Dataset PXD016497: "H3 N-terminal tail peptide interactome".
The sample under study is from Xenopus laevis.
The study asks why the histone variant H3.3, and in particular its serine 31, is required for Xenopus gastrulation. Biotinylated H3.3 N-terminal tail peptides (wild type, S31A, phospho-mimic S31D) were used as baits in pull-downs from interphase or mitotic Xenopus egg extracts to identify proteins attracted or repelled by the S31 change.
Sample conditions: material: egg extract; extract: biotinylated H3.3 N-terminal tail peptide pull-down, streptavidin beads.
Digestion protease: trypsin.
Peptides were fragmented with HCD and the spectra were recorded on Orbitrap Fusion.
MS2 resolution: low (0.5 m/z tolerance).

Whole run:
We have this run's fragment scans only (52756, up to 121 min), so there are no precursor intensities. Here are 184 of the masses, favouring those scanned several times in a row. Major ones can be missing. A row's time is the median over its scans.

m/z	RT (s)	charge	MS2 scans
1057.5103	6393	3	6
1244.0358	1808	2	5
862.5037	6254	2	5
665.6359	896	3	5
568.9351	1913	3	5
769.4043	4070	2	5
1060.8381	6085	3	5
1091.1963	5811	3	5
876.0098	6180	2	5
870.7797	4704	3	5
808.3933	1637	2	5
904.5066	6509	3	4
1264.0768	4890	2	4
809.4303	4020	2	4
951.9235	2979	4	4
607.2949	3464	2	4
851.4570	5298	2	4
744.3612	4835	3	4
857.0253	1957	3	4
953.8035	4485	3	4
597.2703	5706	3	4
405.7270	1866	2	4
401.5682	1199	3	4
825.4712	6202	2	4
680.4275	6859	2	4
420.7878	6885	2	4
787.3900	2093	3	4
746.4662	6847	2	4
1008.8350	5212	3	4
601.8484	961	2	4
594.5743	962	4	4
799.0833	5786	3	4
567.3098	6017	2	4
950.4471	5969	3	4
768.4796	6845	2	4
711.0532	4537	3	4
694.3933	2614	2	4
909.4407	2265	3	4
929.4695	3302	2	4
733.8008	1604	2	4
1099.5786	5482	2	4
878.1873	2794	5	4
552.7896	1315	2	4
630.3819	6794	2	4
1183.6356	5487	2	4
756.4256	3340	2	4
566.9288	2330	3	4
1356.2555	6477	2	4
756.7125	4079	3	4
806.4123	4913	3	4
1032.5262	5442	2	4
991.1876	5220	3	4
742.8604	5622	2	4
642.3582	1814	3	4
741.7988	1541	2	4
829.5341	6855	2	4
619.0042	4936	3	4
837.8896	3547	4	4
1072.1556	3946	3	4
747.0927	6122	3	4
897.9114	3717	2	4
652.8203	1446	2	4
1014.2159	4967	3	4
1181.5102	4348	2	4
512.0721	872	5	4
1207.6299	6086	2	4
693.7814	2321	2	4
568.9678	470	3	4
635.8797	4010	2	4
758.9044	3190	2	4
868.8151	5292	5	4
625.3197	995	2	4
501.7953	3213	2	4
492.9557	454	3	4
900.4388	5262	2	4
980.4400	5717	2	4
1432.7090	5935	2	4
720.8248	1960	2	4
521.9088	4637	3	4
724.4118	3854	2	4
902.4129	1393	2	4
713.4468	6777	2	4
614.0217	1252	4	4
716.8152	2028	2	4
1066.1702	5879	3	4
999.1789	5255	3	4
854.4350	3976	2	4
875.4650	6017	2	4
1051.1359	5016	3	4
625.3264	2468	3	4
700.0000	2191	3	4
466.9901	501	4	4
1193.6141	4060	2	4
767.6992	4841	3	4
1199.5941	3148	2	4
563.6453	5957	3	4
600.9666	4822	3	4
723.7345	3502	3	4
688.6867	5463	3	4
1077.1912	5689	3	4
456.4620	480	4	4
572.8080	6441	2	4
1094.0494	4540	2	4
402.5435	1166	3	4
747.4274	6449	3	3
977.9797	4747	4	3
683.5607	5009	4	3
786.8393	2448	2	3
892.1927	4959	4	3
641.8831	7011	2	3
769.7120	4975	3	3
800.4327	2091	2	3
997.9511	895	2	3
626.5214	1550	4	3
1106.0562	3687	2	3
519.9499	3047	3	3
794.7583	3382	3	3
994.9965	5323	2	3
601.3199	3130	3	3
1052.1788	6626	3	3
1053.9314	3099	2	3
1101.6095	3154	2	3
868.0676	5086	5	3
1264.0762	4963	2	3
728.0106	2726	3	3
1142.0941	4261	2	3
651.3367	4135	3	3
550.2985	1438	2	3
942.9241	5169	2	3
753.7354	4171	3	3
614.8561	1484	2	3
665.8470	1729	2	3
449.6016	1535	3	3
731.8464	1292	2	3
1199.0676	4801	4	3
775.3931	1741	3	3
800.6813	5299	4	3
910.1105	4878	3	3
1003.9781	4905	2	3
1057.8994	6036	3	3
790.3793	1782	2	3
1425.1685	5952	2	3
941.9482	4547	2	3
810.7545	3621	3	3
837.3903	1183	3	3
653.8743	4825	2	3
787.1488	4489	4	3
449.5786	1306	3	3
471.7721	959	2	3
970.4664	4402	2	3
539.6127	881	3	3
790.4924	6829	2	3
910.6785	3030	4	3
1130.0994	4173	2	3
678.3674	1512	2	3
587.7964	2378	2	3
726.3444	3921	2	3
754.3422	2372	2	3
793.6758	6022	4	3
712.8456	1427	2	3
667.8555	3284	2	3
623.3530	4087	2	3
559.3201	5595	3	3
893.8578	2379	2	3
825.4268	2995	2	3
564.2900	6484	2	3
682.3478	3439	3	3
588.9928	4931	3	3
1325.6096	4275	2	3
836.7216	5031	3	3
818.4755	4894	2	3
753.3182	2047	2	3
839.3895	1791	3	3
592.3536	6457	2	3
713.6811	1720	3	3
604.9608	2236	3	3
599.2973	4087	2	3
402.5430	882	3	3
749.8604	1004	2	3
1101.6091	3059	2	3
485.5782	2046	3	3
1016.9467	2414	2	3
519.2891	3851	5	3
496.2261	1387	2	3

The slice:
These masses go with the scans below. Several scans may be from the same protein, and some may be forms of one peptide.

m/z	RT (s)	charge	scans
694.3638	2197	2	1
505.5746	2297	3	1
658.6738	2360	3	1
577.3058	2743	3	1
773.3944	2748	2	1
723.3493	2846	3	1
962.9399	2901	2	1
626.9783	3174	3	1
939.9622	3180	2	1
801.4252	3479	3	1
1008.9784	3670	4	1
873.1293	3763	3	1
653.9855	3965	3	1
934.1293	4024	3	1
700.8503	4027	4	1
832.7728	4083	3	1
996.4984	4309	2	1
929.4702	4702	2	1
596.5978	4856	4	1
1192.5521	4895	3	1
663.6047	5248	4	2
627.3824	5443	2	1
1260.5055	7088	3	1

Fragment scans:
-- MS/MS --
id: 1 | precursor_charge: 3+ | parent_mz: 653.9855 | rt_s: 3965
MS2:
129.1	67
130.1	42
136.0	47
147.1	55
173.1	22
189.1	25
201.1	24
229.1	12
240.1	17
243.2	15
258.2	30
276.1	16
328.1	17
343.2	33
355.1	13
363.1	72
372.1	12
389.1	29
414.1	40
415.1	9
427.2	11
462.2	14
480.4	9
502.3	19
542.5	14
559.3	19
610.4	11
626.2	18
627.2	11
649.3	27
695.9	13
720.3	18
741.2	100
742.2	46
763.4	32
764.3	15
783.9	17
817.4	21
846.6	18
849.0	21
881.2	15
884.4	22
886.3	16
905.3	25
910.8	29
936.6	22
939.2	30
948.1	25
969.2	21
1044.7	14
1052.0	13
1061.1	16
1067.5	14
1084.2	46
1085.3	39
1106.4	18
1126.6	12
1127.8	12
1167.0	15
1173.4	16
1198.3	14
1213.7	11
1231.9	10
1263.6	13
Peaks accounted for: 147.1 [y_1 +K], 389.1 [y_3 +NQ], 502.3 [y_4 +L], 649.3 [y_5 +F], 763.4 [y_6 +N], 1106.4 [y_9 +DDL], 610.4 [y_10^2+ +L], 343.2 [b_3 +RAD], 414.1 [b_4 +A], 626.2 [b_6 +PD], 741.2 [b_7 +D], 969.2 [b_9 +LD], 1084.2 [b_10 +D], 372.1 [y_3-NH3], 129.1 [a_1 or y_1-H2O], 415.1 [b_4 isotope], 742.2 [b_7 isotope], 764.3 [y_6 isotope], 1085.3 [b_10 isotope]
Peptide call: RADAPDDLDDLNFLNQK - 0.99
Protein: Eukaryotic translation initiation factor 2 subunit 2 (eif2s2.L, Q6Q4H9)

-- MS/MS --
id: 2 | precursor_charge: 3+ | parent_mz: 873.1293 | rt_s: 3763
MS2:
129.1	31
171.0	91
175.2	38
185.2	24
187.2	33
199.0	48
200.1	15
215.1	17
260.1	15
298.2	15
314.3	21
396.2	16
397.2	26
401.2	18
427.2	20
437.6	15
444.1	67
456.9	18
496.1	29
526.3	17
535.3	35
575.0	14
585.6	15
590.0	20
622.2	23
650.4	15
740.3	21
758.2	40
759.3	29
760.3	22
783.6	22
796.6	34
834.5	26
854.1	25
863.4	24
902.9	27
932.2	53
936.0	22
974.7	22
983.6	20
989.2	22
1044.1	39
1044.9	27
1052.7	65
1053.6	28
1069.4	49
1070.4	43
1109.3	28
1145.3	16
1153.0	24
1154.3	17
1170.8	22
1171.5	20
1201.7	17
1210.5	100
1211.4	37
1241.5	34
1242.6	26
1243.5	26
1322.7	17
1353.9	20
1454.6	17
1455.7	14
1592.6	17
Peaks accounted for: 175.2 [y_1 +R], 444.1 [y_4 +PGD], 758.2 [y_6 +WK], 1069.4 [y_9 +PVD], 535.3 [y_9^2+], 585.6 [y_10^2+ +T], 1241.5 [y_11 +A], 1454.6 [y_13 +NV], 796.6 [y_14^2+ +H], 932.2 [y_17^2+ +TAV], 1052.7 [y_19^2+ +QL], 1109.3 [y_20^2+ +L], 1153.0 [y_21^2+ +S], 1210.5 [y_22^2+ +D], 199.0 [b_2 +VV], 401.2 [b_4 +DS], 740.3 [y_6-H2O], 496.1 [b_5-H2O], 171.0 [a_2], 1242.6 [y_11 isotope], 1455.7 [y_13 isotope]
Peptide call: VVDSLQLTAVHNVATPVDWKPGDR - 0.99
Protein: Peroxiredoxin-6 (prdx6.S, Q7SYQ4)

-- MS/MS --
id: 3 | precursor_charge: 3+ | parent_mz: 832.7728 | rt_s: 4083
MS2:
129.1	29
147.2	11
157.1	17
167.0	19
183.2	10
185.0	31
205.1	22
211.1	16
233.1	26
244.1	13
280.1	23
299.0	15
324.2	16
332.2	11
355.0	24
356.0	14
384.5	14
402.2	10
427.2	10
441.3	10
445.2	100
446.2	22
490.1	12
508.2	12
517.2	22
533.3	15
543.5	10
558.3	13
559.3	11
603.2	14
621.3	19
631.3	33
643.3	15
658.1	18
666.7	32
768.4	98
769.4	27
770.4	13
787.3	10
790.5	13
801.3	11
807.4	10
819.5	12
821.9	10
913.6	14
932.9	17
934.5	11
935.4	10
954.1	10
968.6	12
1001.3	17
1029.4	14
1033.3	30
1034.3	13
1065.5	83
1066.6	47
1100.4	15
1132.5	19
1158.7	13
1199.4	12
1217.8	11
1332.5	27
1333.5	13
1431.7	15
Peaks accounted for: 147.2 [y_1 +K], 445.2 [y_5], 558.3 [y_6 +I], 768.4 [y_8 +PL], 441.3 [y_9^2+ +I], 968.6 [y_10 +S], 1065.5 [y_11 +P], 533.3 [y_11^2+], 233.1 [b_2 +TM], 332.2 [b_3 +V], 1033.3 [b_9], 517.2 [b_9^2+], 1132.5 [b_10 +V], 631.3 [b_11^2+ +E], 1332.5 [b_12 +A], 666.7 [b_12^2+], 1431.7 [b_13 +V], 913.6 [b_17^2+], 129.1 [y_1-H2O], 427.2 [y_5-H2O], 205.1 [a_2], 446.2 [y_5 isotope], 769.4 [y_8 isotope], 1034.3 [b_9 isotope], 1066.6 [y_11 isotope], 1333.5 [b_12 isotope]
Peptide call: TMVSQQDKDVEAVPSIPLIPGSGK - 0.99
Protein: ATP-binding cassette sub-family D member 3 (abcd3.S, Q6IRQ1)

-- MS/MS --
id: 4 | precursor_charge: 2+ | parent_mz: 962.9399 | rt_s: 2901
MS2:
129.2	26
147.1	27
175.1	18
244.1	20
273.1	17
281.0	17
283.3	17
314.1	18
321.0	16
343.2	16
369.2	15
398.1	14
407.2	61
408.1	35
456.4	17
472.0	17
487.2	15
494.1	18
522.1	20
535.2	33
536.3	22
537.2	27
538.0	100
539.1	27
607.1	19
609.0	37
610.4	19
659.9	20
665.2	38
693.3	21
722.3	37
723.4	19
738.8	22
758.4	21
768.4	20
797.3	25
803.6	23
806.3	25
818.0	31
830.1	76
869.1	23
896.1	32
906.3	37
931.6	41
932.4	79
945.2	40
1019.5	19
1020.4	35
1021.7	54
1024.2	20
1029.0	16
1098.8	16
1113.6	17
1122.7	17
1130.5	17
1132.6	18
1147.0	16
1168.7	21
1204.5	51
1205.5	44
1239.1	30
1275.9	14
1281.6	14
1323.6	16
Peaks accounted for: 147.1 [y_1 +K], 407.2 [y_3 +PY], 535.2 [y_4 +Q], 693.3 [y_6 +SA], 1019.5 [y_9 +NPD], 1132.6 [y_10 +I], 830.1 [y_15^2+], 538.0 [b_4], 609.0 [b_5 +A], 722.3 [b_6 +I], 906.3 [b_8 +AI], 1020.4 [b_9 +N], 539.1 [b_4 isotope], 723.4 [b_6 isotope]
Peptide call: DC[+47.9847]DRAIAINPDSAQPYK - 0.85
Protein: MGC78939 protein (st13.S, Q6DEC8)

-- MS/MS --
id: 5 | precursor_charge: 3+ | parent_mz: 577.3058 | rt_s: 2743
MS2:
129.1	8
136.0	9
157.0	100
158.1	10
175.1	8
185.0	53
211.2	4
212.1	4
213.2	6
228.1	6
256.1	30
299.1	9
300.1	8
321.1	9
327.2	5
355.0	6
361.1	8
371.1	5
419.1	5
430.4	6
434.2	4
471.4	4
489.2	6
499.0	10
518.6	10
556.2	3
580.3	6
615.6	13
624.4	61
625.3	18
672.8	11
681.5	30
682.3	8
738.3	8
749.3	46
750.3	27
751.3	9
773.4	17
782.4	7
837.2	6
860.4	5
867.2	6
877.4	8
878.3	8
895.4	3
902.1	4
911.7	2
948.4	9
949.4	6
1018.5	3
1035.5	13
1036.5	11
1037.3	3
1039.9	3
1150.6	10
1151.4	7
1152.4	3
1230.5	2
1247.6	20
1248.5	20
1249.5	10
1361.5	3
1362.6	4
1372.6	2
Peaks accounted for: 175.1 [y_1 +R], 361.1 [y_2 +W], 489.2 [y_3 +K], 749.3 [y_5 +PY], 877.4 [y_6 +Q], 948.4 [y_7 +A], 1035.5 [y_8 +S], 518.6 [y_8^2+], 1150.6 [y_9 +D], 1247.6 [y_10 +P], 624.4 [y_10^2+], 1361.5 [y_11 +N], 681.5 [y_11^2+], 738.3 [y_12^2+ +I], 773.4 [y_13^2+ +A], 185.0 [b_2 +AI], 256.1 [b_3 +A], 580.3 [b_6 +INP], 782.4 [b_8 +DS], 860.4 [y_6-NH3], 1018.5 [y_8-NH3], 1230.5 [y_10-NH3], 228.1 [a_3], 157.0 [a_2 or y_1-H2O], 672.8 [y_11-NH3^2+ or y_11-H2O^2+], 136.0 [immonium Y], 750.3 [y_5 isotope], 949.4 [y_7 isotope], 1151.4 [y_9 isotope]
Peptide call: AIAINPDSAQPYKWR - 0.99
Protein: MGC78939 protein (st13.S, Q6DEC8)

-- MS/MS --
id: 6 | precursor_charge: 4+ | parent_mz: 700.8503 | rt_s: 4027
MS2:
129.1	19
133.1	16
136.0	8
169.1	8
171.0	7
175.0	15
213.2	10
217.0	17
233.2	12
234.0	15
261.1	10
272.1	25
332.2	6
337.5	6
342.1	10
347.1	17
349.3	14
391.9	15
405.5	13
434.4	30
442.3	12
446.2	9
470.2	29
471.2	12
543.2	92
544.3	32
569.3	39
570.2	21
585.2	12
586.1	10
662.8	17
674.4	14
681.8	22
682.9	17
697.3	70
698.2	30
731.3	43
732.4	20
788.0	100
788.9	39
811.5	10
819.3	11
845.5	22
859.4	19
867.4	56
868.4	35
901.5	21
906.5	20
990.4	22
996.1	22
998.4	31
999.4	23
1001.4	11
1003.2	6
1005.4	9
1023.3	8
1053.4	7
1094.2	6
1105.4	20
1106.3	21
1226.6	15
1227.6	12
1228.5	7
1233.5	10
Peaks accounted for: 175.0 [y_1 +R], 347.1 [y_3 +TA], 446.2 [y_4 +V], 543.2 [y_5 +P], 272.1 [y_5^2+], 674.4 [y_6 +M], 337.5 [y_6^2+], 731.3 [y_7 +G], 859.4 [y_8 +Q], 990.4 [y_9 +M], 1105.4 [y_10 +D], 1233.5 [y_11 +K], 681.8 [y_12^2+ +E], 788.0 [y_14^2+ +PD], 845.5 [y_15^2+ +D], 996.1 [y_18^2+ +GML], 470.2 [b_4], 569.3 [b_5 +V], 697.3 [b_6 +Q], 349.3 [b_6^2+], 867.4 [b_8 +LG], 434.4 [b_8^2+], 998.4 [b_9 +M], 1226.6 [b_11 +LD], 662.8 [b_12^2+ +P], 129.1 [a_1], 471.2 [b_4 isotope], 544.3 [y_5 isotope], 698.2 [b_6 isotope], 732.4 [y_7 isotope], 868.4 [b_8 isotope], 999.4 [b_9 isotope]
Peptide call: RELAVQLGMLDPDEKDMQGMPVTAR - 0.99
Protein: Peroxiredoxin-6 (prdx6.S, Q7SYQ4)

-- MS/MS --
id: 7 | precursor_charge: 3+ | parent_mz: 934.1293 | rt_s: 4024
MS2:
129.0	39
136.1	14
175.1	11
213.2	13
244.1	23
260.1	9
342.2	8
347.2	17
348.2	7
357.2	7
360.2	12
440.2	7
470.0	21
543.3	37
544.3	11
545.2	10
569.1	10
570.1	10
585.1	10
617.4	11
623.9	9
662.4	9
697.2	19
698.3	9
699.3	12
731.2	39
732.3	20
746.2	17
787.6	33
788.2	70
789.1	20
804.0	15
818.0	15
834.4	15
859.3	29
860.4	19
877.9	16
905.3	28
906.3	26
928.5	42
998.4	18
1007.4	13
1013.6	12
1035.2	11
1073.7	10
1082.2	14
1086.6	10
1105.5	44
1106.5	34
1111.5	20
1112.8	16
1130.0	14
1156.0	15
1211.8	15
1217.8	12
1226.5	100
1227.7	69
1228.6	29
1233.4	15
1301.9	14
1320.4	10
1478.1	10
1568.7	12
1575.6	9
Same neutral mass as scan 6, at another charge and at about the same time. Recurring here: that scan's y_1, y_3, y_5, y_7, y_8, y_10, y_11 and y_14^2+.
Peaks accounted for: 175.1 [y_1 +R], 347.2 [y_3 +TA], 543.3 [y_5 +PV], 731.2 [y_7 +GM], 859.3 [y_8 +Q], 1105.5 [y_10 +DM], 1233.4 [y_11 +K], 617.4 [y_11^2+], 788.2 [y_14^2+ +PDE], 470.0 [b_4], 569.1 [b_5 +V], 697.2 [b_6 +Q], 998.4 [b_9 +LGM], 1111.5 [b_10 +L], 1226.5 [b_11 +D], 662.4 [b_12^2+ +P], 1130.0 [b_20^2+], 357.2 [y_7-H2O^2+], 129.0 [a_1], 544.3 [y_5 isotope], 698.3 [b_6 isotope], 732.3 [y_7 isotope], 860.4 [y_8 isotope], 1106.5 [y_10 isotope]
Peptide call: RELAVQLGMLDPDEKDMQGMPVTAR - 0.99
Protein: Peroxiredoxin-6 (prdx6.S, Q7SYQ4)

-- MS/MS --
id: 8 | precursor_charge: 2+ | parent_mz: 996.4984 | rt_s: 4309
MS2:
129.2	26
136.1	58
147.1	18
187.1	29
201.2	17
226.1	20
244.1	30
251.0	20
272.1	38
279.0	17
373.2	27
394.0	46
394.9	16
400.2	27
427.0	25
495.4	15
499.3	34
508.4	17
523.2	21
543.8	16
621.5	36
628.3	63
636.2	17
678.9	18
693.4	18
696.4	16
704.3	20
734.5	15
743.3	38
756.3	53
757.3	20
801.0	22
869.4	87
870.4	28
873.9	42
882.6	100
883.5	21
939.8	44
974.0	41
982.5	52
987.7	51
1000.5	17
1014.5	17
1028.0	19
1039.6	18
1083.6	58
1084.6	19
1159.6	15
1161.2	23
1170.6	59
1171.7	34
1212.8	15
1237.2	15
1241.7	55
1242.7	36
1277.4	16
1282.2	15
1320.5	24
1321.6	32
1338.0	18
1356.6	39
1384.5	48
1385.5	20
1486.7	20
Peaks accounted for: 272.1 [y_2 +PR], 400.2 [y_3 +Q], 499.3 [y_4 +V], 628.3 [y_5 +E], 756.3 [y_6 +K], 869.4 [y_7 +L], 982.5 [y_8 +L], 1083.6 [y_9 +T], 1170.6 [y_10 +S], 1241.7 [y_11 +A], 621.5 [y_11^2+], 1356.6 [y_12 +D], 678.9 [y_12^2+], 743.3 [y_13^2+ +E], 801.0 [y_14^2+ +D], 882.6 [y_15^2+ +Y], 939.8 [y_16^2+ +D], 636.2 [b_5], 734.5 [y_13-H2O^2+], 201.2 [a_2], 987.7 [prec-H2O^2+], 136.1 [immonium Y], 757.3 [y_6 isotope], 870.4 [y_7 isotope], 1084.6 [y_9 isotope], 1171.7 [y_10 isotope], 1242.7 [y_11 isotope]
Peptide call: LDYDEDASTLLKEVQPR - 0.99
Protein: MGC78939 protein (st13.S, Q6DEC8)

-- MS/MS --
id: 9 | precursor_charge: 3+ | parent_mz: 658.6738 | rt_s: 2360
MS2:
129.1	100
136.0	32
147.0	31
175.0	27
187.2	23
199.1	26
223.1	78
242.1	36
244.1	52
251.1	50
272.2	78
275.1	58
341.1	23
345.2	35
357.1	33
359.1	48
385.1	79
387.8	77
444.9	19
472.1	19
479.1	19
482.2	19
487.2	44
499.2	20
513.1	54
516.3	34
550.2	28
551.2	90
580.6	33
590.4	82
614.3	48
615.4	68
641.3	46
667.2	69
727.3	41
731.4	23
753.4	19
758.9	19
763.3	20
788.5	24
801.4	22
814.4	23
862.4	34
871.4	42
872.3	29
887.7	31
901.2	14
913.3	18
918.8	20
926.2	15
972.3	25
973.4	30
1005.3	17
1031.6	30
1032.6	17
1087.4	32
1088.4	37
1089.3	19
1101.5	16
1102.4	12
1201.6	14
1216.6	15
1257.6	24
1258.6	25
Peaks accounted for: 175.0 [y_1 +R], 272.2 [y_2 +P], 513.1 [y_5 +PSG], 614.3 [y_6 +T], 727.3 [y_7 +I], 814.4 [y_8 +S], 871.4 [y_9 +G], 972.3 [y_10 +T], 487.2 [y_10^2+], 1087.4 [y_11 +D], 1257.6 [y_13 +GL], 499.2 [y_15^3+ +TH], 862.4 [y_17^2+ +ID], 918.8 [y_18^2+ +I], 251.1 [b_2 +HI], 479.1 [b_4 +ID], 359.1 [b_6^2+ +TH], 580.6 [b_11^2+], 731.4 [b_14^2+ +SIT], 223.1 [a_2], 387.8 [b_7^2+ or b_11^3+], 872.3 [y_9 isotope]
Peptide call: HIIDTHGLDTGSITPSGPR - 0.99
Protein: Dihydrolipoamide acetyltransferase component of pyruvate dehydrogenase complex (pdhx.L, Q68FJ5)

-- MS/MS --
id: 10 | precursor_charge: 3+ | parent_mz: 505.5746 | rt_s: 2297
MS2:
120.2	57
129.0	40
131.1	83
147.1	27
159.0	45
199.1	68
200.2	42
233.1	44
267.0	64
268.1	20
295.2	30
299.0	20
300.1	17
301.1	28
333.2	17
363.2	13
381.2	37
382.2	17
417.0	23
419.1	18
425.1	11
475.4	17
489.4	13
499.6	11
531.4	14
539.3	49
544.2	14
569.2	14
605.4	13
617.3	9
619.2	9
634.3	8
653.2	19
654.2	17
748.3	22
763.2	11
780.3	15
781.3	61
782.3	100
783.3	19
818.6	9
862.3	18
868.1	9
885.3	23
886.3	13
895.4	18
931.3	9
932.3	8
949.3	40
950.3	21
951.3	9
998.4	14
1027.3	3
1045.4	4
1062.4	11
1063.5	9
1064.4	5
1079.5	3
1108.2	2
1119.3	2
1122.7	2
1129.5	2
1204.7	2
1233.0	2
Peaks accounted for: 147.1 [y_1 +K], 381.2 [y_3 +PH], 544.2 [y_4 +Y], 748.3 [y_6 +GM[+15.9949]], 862.3 [y_7 +N], 949.3 [y_8 +S], 475.4 [y_8^2+], 1062.4 [y_9 +L], 605.4 [y_10^2+ +F], 159.0 [b_2 +SA], 653.2 [b_6], 129.0 [y_1-H2O], 363.2 [y_3-H2O], 1045.4 [y_9-NH3], 131.1 [a_2], 425.1 [a_4], 499.6 [prec-H2O^3+], 120.2 [immonium F], 950.3 [y_8 isotope], 1063.5 [y_9 isotope]
Peptide call: SAFFLSNGM[+15.9949]YPHK - 0.99
Protein: 60S ribosomal protein L6 (rpl6.S, A0A8J0TXA4)

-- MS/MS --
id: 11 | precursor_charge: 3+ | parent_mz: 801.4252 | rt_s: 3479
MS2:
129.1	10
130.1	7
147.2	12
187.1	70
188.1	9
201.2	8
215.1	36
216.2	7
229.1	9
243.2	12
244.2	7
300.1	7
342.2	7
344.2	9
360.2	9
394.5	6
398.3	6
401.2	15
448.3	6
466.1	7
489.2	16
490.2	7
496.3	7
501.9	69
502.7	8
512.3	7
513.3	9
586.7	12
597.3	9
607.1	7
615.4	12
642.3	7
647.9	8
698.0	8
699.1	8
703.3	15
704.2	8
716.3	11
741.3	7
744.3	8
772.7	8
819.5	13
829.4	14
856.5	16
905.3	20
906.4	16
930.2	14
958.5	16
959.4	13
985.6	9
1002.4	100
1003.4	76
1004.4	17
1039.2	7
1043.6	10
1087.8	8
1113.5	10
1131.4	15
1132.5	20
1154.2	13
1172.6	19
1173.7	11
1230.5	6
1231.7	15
Peaks accounted for: 147.2 [y_1 +K], 1002.4 [y_10], 501.9 [y_10^2+], 1172.6 [y_12 +VA], 586.7 [y_12^2+], 930.2 [y_19^2+], 201.2 [b_2 +IS], 1131.4 [b_11], 1230.5 [b_12 +V], 744.3 [b_15^2+ +VAS], 129.1 [y_1-H2O], 741.3 [b_8-H2O], 1113.5 [b_11-H2O], 985.6 [y_10-NH3 or b_10-H2O], 1173.7 [y_12 isotope]
Peptide call: ISDEVGASFPQVVASIFLSPGGPK - 0.90
Protein: HAUS augmin-like complex subunit 6 isoform X1 (haus6.S, A0A1L8HNV4)

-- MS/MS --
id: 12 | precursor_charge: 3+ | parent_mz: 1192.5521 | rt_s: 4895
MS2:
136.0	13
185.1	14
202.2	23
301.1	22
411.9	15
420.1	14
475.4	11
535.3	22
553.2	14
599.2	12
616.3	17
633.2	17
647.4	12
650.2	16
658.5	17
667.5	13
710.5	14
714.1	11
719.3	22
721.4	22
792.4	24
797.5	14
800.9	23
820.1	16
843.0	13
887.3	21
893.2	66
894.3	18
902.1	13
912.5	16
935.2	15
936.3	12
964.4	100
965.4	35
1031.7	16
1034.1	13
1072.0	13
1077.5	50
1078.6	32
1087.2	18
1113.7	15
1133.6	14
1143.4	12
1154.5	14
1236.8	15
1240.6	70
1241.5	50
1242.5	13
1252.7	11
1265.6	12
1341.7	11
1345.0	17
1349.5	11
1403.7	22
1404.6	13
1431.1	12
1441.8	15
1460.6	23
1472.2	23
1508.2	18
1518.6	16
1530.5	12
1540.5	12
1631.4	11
Peaks accounted for: 420.1 [y_4], 535.3 [y_5 +D], 650.2 [y_6 +D], 721.4 [y_7 +A], 792.4 [y_8 +A], 964.4 [y_10 +AT], 1077.5 [y_11 +L], 1240.6 [y_12 +Y], 1403.7 [y_13 +Y], 1460.6 [y_14 +G], 1472.2 [y_29^2+], 202.2 [b_2 +SN], 301.1 [b_3 +V], 820.1 [b_17^2+], 1087.2 [b_22^2+], 185.1 [b_2-NH3], 616.3 [b_6-NH3], 893.2 [y_9 or b_18^2+], 136.0 [immonium Y], 965.4 [y_10 isotope], 1078.6 [y_11 isotope], 1241.5 [y_12 isotope], 1404.6 [y_13 isotope]
Peptide call: SNVANFPGHSGPVSCIAFSENGYYLATAADDSSVK - 0.90
Protein: Pre-mRNA-processing factor 19 (LOC108697536, A0A1L8FFG3)

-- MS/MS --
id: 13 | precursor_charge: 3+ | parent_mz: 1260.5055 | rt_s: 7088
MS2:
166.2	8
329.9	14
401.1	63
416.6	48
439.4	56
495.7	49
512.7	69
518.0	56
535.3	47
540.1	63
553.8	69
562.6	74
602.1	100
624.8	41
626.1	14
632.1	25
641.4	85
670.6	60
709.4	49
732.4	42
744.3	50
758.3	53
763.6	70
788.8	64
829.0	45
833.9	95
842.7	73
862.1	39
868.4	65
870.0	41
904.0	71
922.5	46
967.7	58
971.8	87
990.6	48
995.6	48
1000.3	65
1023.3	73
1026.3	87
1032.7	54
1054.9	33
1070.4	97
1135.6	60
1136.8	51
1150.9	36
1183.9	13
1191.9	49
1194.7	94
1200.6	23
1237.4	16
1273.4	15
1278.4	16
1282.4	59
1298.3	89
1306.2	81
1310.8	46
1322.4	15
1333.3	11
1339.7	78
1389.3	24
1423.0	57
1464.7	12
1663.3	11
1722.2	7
Peaks accounted for: none
Peptide call: not identified

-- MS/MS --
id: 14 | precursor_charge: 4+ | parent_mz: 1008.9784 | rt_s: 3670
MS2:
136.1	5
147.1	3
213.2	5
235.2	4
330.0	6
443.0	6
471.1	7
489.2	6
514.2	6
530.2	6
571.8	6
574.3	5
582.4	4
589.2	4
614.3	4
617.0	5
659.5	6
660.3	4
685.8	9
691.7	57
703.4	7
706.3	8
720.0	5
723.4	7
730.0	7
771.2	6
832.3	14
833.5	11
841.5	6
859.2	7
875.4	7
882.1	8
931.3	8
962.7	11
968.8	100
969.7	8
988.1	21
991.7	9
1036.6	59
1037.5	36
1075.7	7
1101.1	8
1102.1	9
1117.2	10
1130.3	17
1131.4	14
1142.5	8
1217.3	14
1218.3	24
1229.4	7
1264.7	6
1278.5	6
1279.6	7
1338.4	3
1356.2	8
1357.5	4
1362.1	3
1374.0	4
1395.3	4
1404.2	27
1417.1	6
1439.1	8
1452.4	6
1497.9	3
Peaks accounted for: 1278.5 [y_11], 988.1 [y_18^2+], 1036.6 [y_19^2+ +P], 691.7 [y_19^3+], 1101.1 [y_20^2+ +E], 1217.3 [y_22^2+ +CE], 1452.4 [y_26^2+], 968.8 [y_26^3+], 1102.1 [y_30^3+], 489.2 [b_4], 530.2 [b_9^2+], 1130.3 [b_10 +A], 614.3 [b_11^2+ +P], 471.1 [b_4-H2O], 841.5 [b_7-H2O], 136.1 [immonium Y], 1131.4 [b_10 isotope]
Peptide call: [+42.0106]-SETEKIEEAAPPYLCEEPPEGAVKDHPQQQPGMISR - 0.90
Protein: Transmembrane protein 263-B (tmem263-b, Q5U4X2)

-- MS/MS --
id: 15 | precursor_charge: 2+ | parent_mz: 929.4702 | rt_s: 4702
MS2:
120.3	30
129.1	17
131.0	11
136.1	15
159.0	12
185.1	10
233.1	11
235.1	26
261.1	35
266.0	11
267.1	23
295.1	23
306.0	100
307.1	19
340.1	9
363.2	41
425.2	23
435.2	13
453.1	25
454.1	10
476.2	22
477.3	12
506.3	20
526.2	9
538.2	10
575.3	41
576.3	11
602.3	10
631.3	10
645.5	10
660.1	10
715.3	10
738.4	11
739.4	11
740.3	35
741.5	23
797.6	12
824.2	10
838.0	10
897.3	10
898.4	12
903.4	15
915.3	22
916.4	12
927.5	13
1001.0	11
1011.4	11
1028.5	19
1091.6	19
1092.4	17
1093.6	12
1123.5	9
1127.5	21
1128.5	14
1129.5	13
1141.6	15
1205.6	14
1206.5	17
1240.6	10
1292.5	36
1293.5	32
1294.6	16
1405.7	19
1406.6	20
Relative to scan 10, the neutral mass is about 343.22 Da heavier. Shared peaks include scan 10's b_2. Shifted by that mass: scan 10's y_6 to 1091.6 (y_9 here), y_7 to 1205.6 (y_10 here), y_8 to 1292.5 (y_11 here), y_9 to 1405.7 (y_12 here).
Peaks accounted for: 506.3 [y_4], 740.3 [y_6 +PH], 903.4 [y_7 +Y], 1091.6 [y_9 +GM], 1205.6 [y_10 +N], 1292.5 [y_11 +S], 1405.7 [y_12 +L], 159.0 [b_2 +SA], 306.0 [b_3 +F], 453.1 [b_4 +F], 824.2 [b_8], 435.2 [b_4-H2O], 131.0 [a_2], 425.2 [a_4], 538.2 [a_5], 739.4 [a_7], 136.1 [immonium Y], 454.1 [b_4 isotope], 1092.4 [y_9 isotope], 1293.5 [y_11 isotope], 1406.6 [y_12 isotope]
Peptide call: SAFFLSNGMYPHKLVF - 0.99
Protein: 60S ribosomal protein L6 (rpl6.S, A0A8J0TXA4)

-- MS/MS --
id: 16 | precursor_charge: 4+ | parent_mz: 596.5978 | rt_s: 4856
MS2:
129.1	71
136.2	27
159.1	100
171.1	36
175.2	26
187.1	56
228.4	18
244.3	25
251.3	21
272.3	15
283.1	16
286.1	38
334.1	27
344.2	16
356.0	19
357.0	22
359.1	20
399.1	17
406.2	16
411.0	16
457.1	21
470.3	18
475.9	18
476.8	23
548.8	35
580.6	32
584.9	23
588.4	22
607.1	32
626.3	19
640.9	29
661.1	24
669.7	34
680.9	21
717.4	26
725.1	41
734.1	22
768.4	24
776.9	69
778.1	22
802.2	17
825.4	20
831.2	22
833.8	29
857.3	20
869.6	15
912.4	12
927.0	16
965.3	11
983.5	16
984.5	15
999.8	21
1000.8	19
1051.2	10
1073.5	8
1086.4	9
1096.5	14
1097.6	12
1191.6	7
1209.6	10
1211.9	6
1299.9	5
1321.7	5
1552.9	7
Peaks accounted for: 406.2 [y_7^2+], 912.4 [y_8 +T], 983.5 [y_9 +A], 1096.5 [y_10 +L], 548.8 [y_10^2+], 1209.6 [y_11 +I], 669.7 [y_12^2+ +Q], 1552.9 [y_14 +SQ], 776.9 [y_14^2+], 833.8 [y_15^2+ +L], 999.8 [y_18^2+ +FDA], 187.1 [b_2 +SV], 286.1 [b_3 +V], 831.2 [b_8], 129.1 [y_1-H2O], 359.1 [y_3-NH3], 1191.6 [y_11-H2O], 159.1 [a_2], 927.0 [b_18-H2O^2+ or y_17^2+], 1097.6 [y_10 isotope]
Peptide call: SVVVFDALSQQILATLKGHTKK - 0.99
Protein: Pre-mRNA-processing factor 19 (LOC108697536, A0A1L8FFG3)

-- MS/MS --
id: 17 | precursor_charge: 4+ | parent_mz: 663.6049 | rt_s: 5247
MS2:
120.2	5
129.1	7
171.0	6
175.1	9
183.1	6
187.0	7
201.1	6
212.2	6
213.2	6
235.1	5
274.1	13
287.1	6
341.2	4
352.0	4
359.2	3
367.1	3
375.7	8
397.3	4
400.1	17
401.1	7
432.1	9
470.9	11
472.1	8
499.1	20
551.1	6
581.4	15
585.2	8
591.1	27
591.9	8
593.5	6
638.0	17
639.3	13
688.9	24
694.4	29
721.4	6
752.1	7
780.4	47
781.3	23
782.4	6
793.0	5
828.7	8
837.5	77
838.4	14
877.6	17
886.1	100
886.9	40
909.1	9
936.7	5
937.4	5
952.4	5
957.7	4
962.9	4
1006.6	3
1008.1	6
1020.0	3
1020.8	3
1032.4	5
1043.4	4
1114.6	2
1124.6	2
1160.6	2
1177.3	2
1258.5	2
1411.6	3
Peaks accounted for: 175.1 [y_1 +R], 274.1 [y_2 +V], 581.4 [y_9^2+], 638.0 [y_10^2+ +L], 694.4 [y_11^2+ +L], 752.1 [y_12^2+ +D], 837.5 [y_14^2+ +NG], 886.1 [y_15^2+ +P], 591.1 [y_15^3+], 936.7 [y_16^2+ +T], 400.1 [b_3 +FDH], 499.1 [b_4 +V], 962.9 [y_17-H2O^2+], 235.1 [a_2], 780.4 [b_7 or y_13^2+]
Peptide call: FDHVPLATPNGDLLIRDLNFEVR - 0.99
Protein: ATP-binding cassette sub-family D member 3 (abcd3.S, Q6IRQ1)

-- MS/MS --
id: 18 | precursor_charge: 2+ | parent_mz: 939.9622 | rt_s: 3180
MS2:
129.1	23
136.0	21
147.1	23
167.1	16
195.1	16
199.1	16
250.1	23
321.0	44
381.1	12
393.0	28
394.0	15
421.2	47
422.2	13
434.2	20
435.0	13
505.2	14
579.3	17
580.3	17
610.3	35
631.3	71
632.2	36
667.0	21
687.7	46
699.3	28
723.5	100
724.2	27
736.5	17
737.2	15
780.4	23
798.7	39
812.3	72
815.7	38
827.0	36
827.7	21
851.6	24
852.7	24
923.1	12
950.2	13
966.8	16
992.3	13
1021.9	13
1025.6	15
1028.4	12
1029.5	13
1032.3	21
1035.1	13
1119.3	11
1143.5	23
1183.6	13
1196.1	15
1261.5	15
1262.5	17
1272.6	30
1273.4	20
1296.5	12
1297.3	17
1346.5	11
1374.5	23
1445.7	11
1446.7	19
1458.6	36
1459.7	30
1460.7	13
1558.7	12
Peaks accounted for: 147.1 [y_1 +K], 250.1 [y_2 +C], 321.0 [y_3 +A], 434.2 [y_4 +I], 505.2 [y_5 +A], 1028.4 [y_10], 1143.5 [y_11 +D], 1272.6 [y_12 +E], 1458.6 [y_13 +W], 798.7 [y_14^2+ +H], 827.0 [y_15^2+ +G], 421.2 [b_4], 1261.5 [b_11], 631.3 [b_11^2+], 1374.5 [b_12 +L], 687.7 [b_12^2+], 1445.7 [b_13 +A], 723.5 [b_13^2+], 1558.7 [b_14 +I], 129.1 [y_1-H2O], 199.1 [a_2], 579.3 [a_5], 422.2 [b_4 isotope], 1273.4 [y_12 isotope], 1459.7 [y_13 isotope]
Peptide call: LLGHWEDSAHDLAIACK - 0.99
Protein: MGC78939 protein (st13.S, Q6DEC8)

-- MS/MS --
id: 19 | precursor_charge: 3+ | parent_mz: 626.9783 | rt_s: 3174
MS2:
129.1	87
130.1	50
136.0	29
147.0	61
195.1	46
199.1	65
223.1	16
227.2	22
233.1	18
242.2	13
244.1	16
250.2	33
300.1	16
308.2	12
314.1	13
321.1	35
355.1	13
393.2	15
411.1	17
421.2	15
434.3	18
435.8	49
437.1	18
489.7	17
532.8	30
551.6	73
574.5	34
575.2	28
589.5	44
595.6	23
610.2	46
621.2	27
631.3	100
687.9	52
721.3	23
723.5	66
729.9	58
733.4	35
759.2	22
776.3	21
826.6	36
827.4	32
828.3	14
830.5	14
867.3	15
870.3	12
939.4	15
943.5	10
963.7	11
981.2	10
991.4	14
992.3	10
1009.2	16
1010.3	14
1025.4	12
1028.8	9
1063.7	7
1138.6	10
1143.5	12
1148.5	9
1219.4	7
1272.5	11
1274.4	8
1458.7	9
The same neutral mass as scan 18, in a different charge state and at about the same time. Shared peaks include that scan's y_1, y_2, y_3, y_4, y_11, y_12, y_13 and y_15^2+.
Peaks accounted for: 147.0 [y_1 +K], 250.2 [y_2 +C], 321.1 [y_3 +A], 434.3 [y_4 +I], 733.4 [y_7 +DLA], 870.3 [y_8 +H], 435.8 [y_8^2+], 1143.5 [y_11 +DSA], 1272.5 [y_12 +E], 1458.7 [y_13 +W], 729.9 [y_13^2+], 532.8 [y_14^3+ +H], 826.6 [y_15^2+ +G], 551.6 [y_15^3+], 589.5 [y_16^3+ +L], 227.2 [b_2 +LL], 421.2 [b_4 +GH], 631.3 [b_11^2+], 687.9 [b_12^2+ +L], 723.5 [b_13^2+ +A], 867.3 [b_16^2+ +IAC], 129.1 [y_1-H2O], 233.1 [y_2-NH3], 991.4 [b_9-H2O], 199.1 [a_2], 393.2 [a_4], 621.2 [prec-H2O^3+], 992.3 [b_9-H2O isotope]
Peptide call: LLGHWEDSAHDLAIACK - 0.99
Protein: MGC78939 protein (st13.S, Q6DEC8)

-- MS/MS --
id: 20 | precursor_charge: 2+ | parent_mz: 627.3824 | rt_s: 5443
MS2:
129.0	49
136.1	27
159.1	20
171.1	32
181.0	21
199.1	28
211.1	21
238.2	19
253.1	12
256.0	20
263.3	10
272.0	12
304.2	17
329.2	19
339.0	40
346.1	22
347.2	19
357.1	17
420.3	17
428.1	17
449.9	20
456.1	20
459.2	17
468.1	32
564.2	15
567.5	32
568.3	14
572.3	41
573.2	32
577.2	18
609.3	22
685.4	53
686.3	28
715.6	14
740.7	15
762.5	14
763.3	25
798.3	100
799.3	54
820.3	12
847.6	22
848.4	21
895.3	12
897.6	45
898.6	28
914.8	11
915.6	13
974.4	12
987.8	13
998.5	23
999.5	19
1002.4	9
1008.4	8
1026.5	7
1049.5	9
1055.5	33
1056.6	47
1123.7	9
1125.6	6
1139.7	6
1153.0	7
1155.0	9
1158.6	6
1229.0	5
Peaks accounted for: 346.1 [y_3 +NGR], 459.2 [y_4 +L], 572.3 [y_5 +L], 685.4 [y_6 +I], 798.3 [y_7 +L], 897.6 [y_8 +V], 998.5 [y_9 +T], 1055.5 [y_10 +G], 199.1 [b_2 +TP], 256.0 [b_3 +G], 357.1 [b_4 +T], 456.1 [b_5 +V], 181.0 [b_2-H2O], 238.2 [b_3-H2O], 339.0 [b_4-H2O], 171.1 [a_2], 428.1 [a_5], 329.2 [a_4 or y_3-NH3], 686.3 [y_6 isotope], 799.3 [y_7 isotope], 898.6 [y_8 isotope], 999.5 [y_9 isotope]
Peptide call: TPGTVLILLNGR - 0.99
Protein: 60S ribosomal protein L6 (rpl6.S, A0A8J0TXA4)

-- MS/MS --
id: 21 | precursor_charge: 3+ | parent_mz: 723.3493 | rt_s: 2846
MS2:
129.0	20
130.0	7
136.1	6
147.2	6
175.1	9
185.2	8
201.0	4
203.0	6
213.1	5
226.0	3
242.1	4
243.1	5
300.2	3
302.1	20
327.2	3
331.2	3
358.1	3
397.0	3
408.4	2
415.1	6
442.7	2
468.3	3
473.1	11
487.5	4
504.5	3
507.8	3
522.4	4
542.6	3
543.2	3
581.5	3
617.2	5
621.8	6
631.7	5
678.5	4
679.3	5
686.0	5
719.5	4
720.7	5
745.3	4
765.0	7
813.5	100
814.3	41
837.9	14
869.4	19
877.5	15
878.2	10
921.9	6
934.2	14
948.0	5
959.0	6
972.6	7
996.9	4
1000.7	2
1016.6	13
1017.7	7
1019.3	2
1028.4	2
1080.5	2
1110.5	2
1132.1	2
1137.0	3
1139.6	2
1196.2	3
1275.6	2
Peaks accounted for: 175.1 [y_1 +R], 522.4 [y_4 +AYI], 678.5 [y_5 +R], 1110.5 [y_9], 686.0 [y_11^2+ +EM], 765.0 [y_13^2+ +GT], 813.5 [y_14^2+ +P], 877.5 [y_15^2+ +Q], 934.2 [y_16^2+ +L], 203.0 [b_2 +SD], 302.1 [b_3 +V], 415.1 [b_4 +L], 543.2 [b_5 +Q], 136.1 [immonium Y]
Peptide call: SDVLQPGTEMTTDDRAYIR - 0.99
Protein: MGC80413 protein (sec24c.S, Q641I5)

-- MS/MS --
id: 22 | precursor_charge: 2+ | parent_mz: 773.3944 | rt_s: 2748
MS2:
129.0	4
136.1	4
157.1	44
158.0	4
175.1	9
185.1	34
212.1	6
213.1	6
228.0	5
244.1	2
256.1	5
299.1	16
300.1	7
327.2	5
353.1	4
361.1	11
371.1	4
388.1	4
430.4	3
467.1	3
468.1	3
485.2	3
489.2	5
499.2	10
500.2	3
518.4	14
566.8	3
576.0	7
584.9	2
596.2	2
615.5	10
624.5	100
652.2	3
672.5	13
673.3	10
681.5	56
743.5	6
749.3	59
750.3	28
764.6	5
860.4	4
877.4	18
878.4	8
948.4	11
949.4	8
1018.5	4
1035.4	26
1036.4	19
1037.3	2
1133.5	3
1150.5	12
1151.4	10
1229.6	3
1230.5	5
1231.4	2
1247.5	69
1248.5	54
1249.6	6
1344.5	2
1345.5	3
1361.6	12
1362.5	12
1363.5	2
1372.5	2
Against scan 5, the neutral mass is about 184.12 Da lighter. The peaks in common include scan 5's y_7, y_8, y_8^2+, y_9, y_10, y_10^2+, y_11 and y_11^2+.
Peaks accounted for: 175.1 [y_1 +R], 361.1 [y_2 +W], 489.2 [y_3 +K], 749.3 [y_5 +PY], 877.4 [y_6 +Q], 948.4 [y_7 +A], 1035.4 [y_8 +S], 518.4 [y_8^2+], 1150.5 [y_9 +D], 1247.5 [y_10 +P], 624.5 [y_10^2+], 1361.6 [y_11 +N], 681.5 [y_11^2+], 185.1 [b_2 +AI], 299.1 [b_3 +N], 860.4 [y_6-NH3], 1018.5 [y_8-NH3], 1133.5 [y_9-NH3], 1229.6 [y_10-H2O], 1230.5 [y_10-NH3], 615.5 [y_10-H2O^2+], 1344.5 [y_11-NH3], 672.5 [y_11-H2O^2+], 157.1 [a_2 or y_1-H2O], 136.1 [immonium Y], 750.3 [y_5 isotope], 878.4 [y_6 isotope], 949.4 [y_7 isotope], 1036.4 [y_8 isotope], 1151.4 [y_9 isotope], 1231.4 [y_10-NH3 isotope], 1248.5 [y_10 isotope], 1362.5 [y_11 isotope]
Peptide call: AINPDSAQPYKWR - 0.99
Protein: MGC78939 protein (st13.S, Q6DEC8)

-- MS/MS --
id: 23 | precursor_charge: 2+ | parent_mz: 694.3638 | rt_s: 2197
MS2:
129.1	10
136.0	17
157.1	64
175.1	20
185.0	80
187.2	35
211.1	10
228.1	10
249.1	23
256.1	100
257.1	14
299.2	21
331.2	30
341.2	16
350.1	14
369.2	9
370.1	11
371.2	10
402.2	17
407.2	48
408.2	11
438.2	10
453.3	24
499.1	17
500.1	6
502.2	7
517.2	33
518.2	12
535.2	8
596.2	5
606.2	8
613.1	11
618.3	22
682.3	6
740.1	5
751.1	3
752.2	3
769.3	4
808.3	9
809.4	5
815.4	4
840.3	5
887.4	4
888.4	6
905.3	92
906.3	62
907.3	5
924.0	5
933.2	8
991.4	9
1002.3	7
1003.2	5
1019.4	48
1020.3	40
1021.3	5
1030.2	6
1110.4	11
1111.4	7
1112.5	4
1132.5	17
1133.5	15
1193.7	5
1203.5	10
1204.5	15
Relative to scan 5, this peptide measures about 342.18 Da lighter. The peaks in common include scan 5's b_2 and b_3. Shifted by that mass: scan 5's y_5 to 407.2 (y_3 here), y_6 to 535.2 (y_4 here), y_7 to 606.2 (y_5 here), y_9 to 808.3 (y_7 here), y_10 to 905.3 (y_8 here).
Peaks accounted for: 407.2 [y_3 +PYK], 535.2 [y_4 +Q], 606.2 [y_5 +A], 808.3 [y_7 +DS], 905.3 [y_8 +P], 453.3 [y_8^2+], 1019.4 [y_9 +N], 1132.5 [y_10 +I], 1203.5 [y_11 +A], 185.0 [b_2 +AI], 256.1 [b_3 +A], 369.2 [b_4 +I], 129.1 [y_1-H2O], 517.2 [y_4-H2O], 887.4 [y_8-H2O], 888.4 [y_8-NH3], 1002.3 [y_9-NH3], 157.1 [a_2], 228.1 [a_3], 341.2 [a_4], 136.0 [immonium Y], 408.2 [y_3 isotope], 809.4 [y_7 isotope], 906.3 [y_8 isotope], 1003.2 [y_9-NH3 isotope], 1020.3 [y_9 isotope], 1133.5 [y_10 isotope]
Peptide call: AIAINPDSAQPYK - 0.99
Protein: MGC78939 protein (st13.S, Q6DEC8)

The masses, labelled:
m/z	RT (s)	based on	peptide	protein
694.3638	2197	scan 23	AIAINPDSAQPYK	st13.S
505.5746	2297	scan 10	SAFFLSNGM[+15.9949]YPHK	rpl6.S
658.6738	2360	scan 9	HIIDTHGLDTGSITPSGPR	pdhx.L
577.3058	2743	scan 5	AIAINPDSAQPYKWR	st13.S
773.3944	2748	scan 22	AINPDSAQPYKWR	st13.S
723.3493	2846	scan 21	SDVLQPGTEMTTDDRAYIR	sec24c.S
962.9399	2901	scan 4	DC[+47.9847]DRAIAINPDSAQPYK	st13.S
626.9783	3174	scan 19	LLGHWEDSAHDLAIACK	st13.S
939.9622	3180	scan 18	LLGHWEDSAHDLAIACK	st13.S
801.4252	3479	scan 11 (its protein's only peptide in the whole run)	ISDEVGASFPQVVASIFLSPGGPK	haus6.S (rests on one peptide)
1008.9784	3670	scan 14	[+42.0106]-SETEKIEEAAPPYLCEEPPEGAVKDHPQQQPGMISR	tmem263-b
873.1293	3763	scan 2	VVDSLQLTAVHNVATPVDWKPGDR	prdx6.S
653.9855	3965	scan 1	RADAPDDLDDLNFLNQK	eif2s2.L
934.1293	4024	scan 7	RELAVQLGMLDPDEKDMQGMPVTAR	prdx6.S
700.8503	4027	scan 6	RELAVQLGMLDPDEKDMQGMPVTAR	prdx6.S
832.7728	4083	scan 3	TMVSQQDKDVEAVPSIPLIPGSGK	abcd3.S
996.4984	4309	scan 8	LDYDEDASTLLKEVQPR	st13.S
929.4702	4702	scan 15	SAFFLSNGMYPHKLVF	rpl6.S
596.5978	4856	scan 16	SVVVFDALSQQILATLKGHTKK	Pre-mRNA-processing factor 19 (A0A1L8FFG3)
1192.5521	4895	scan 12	SNVANFPGHSGPVSCIAFSENGYYLATAADDSSVK	Pre-mRNA-processing factor 19 (A0A1L8FFG3)
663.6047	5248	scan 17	FDHVPLATPNGDLLIRDLNFEVR	abcd3.S
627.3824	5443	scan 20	TPGTVLILLNGR	rpl6.S
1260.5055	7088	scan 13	unknown	-

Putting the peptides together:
- Scans 2, 6 and 7: 2 peptides of Peroxiredoxin-6 (prdx6.S, Q7SYQ4). These scans cover residues 107-131 and 162-185 of its 224 residues.
- Scans 3 and 17: 2 peptides of ATP-binding cassette sub-family D member 3 (abcd3.S, Q6IRQ1). These scans cover residues 407-430 and 440-462 of its 657 residues.
- Scans 4, 5, 8, 18, 19, 22 and 23: 6 peptides of MGC78939 protein (st13.S, Q6DEC8). These scans cover residues 168-186 and 192-225 of its 379 residues.
- Scans 10, 15 and 20: 3 peptides of 60S ribosomal protein L6 (rpl6.S, A0A8J0TXA4). These scans cover residues 150-161 and 278-293 of its 293 residues.
- Scans 12 and 16: 2 peptides of Pre-mRNA-processing factor 19 (LOC108697536, A0A1L8FFG3). These scans cover residues 245-266 and 383-417 of its 504 residues.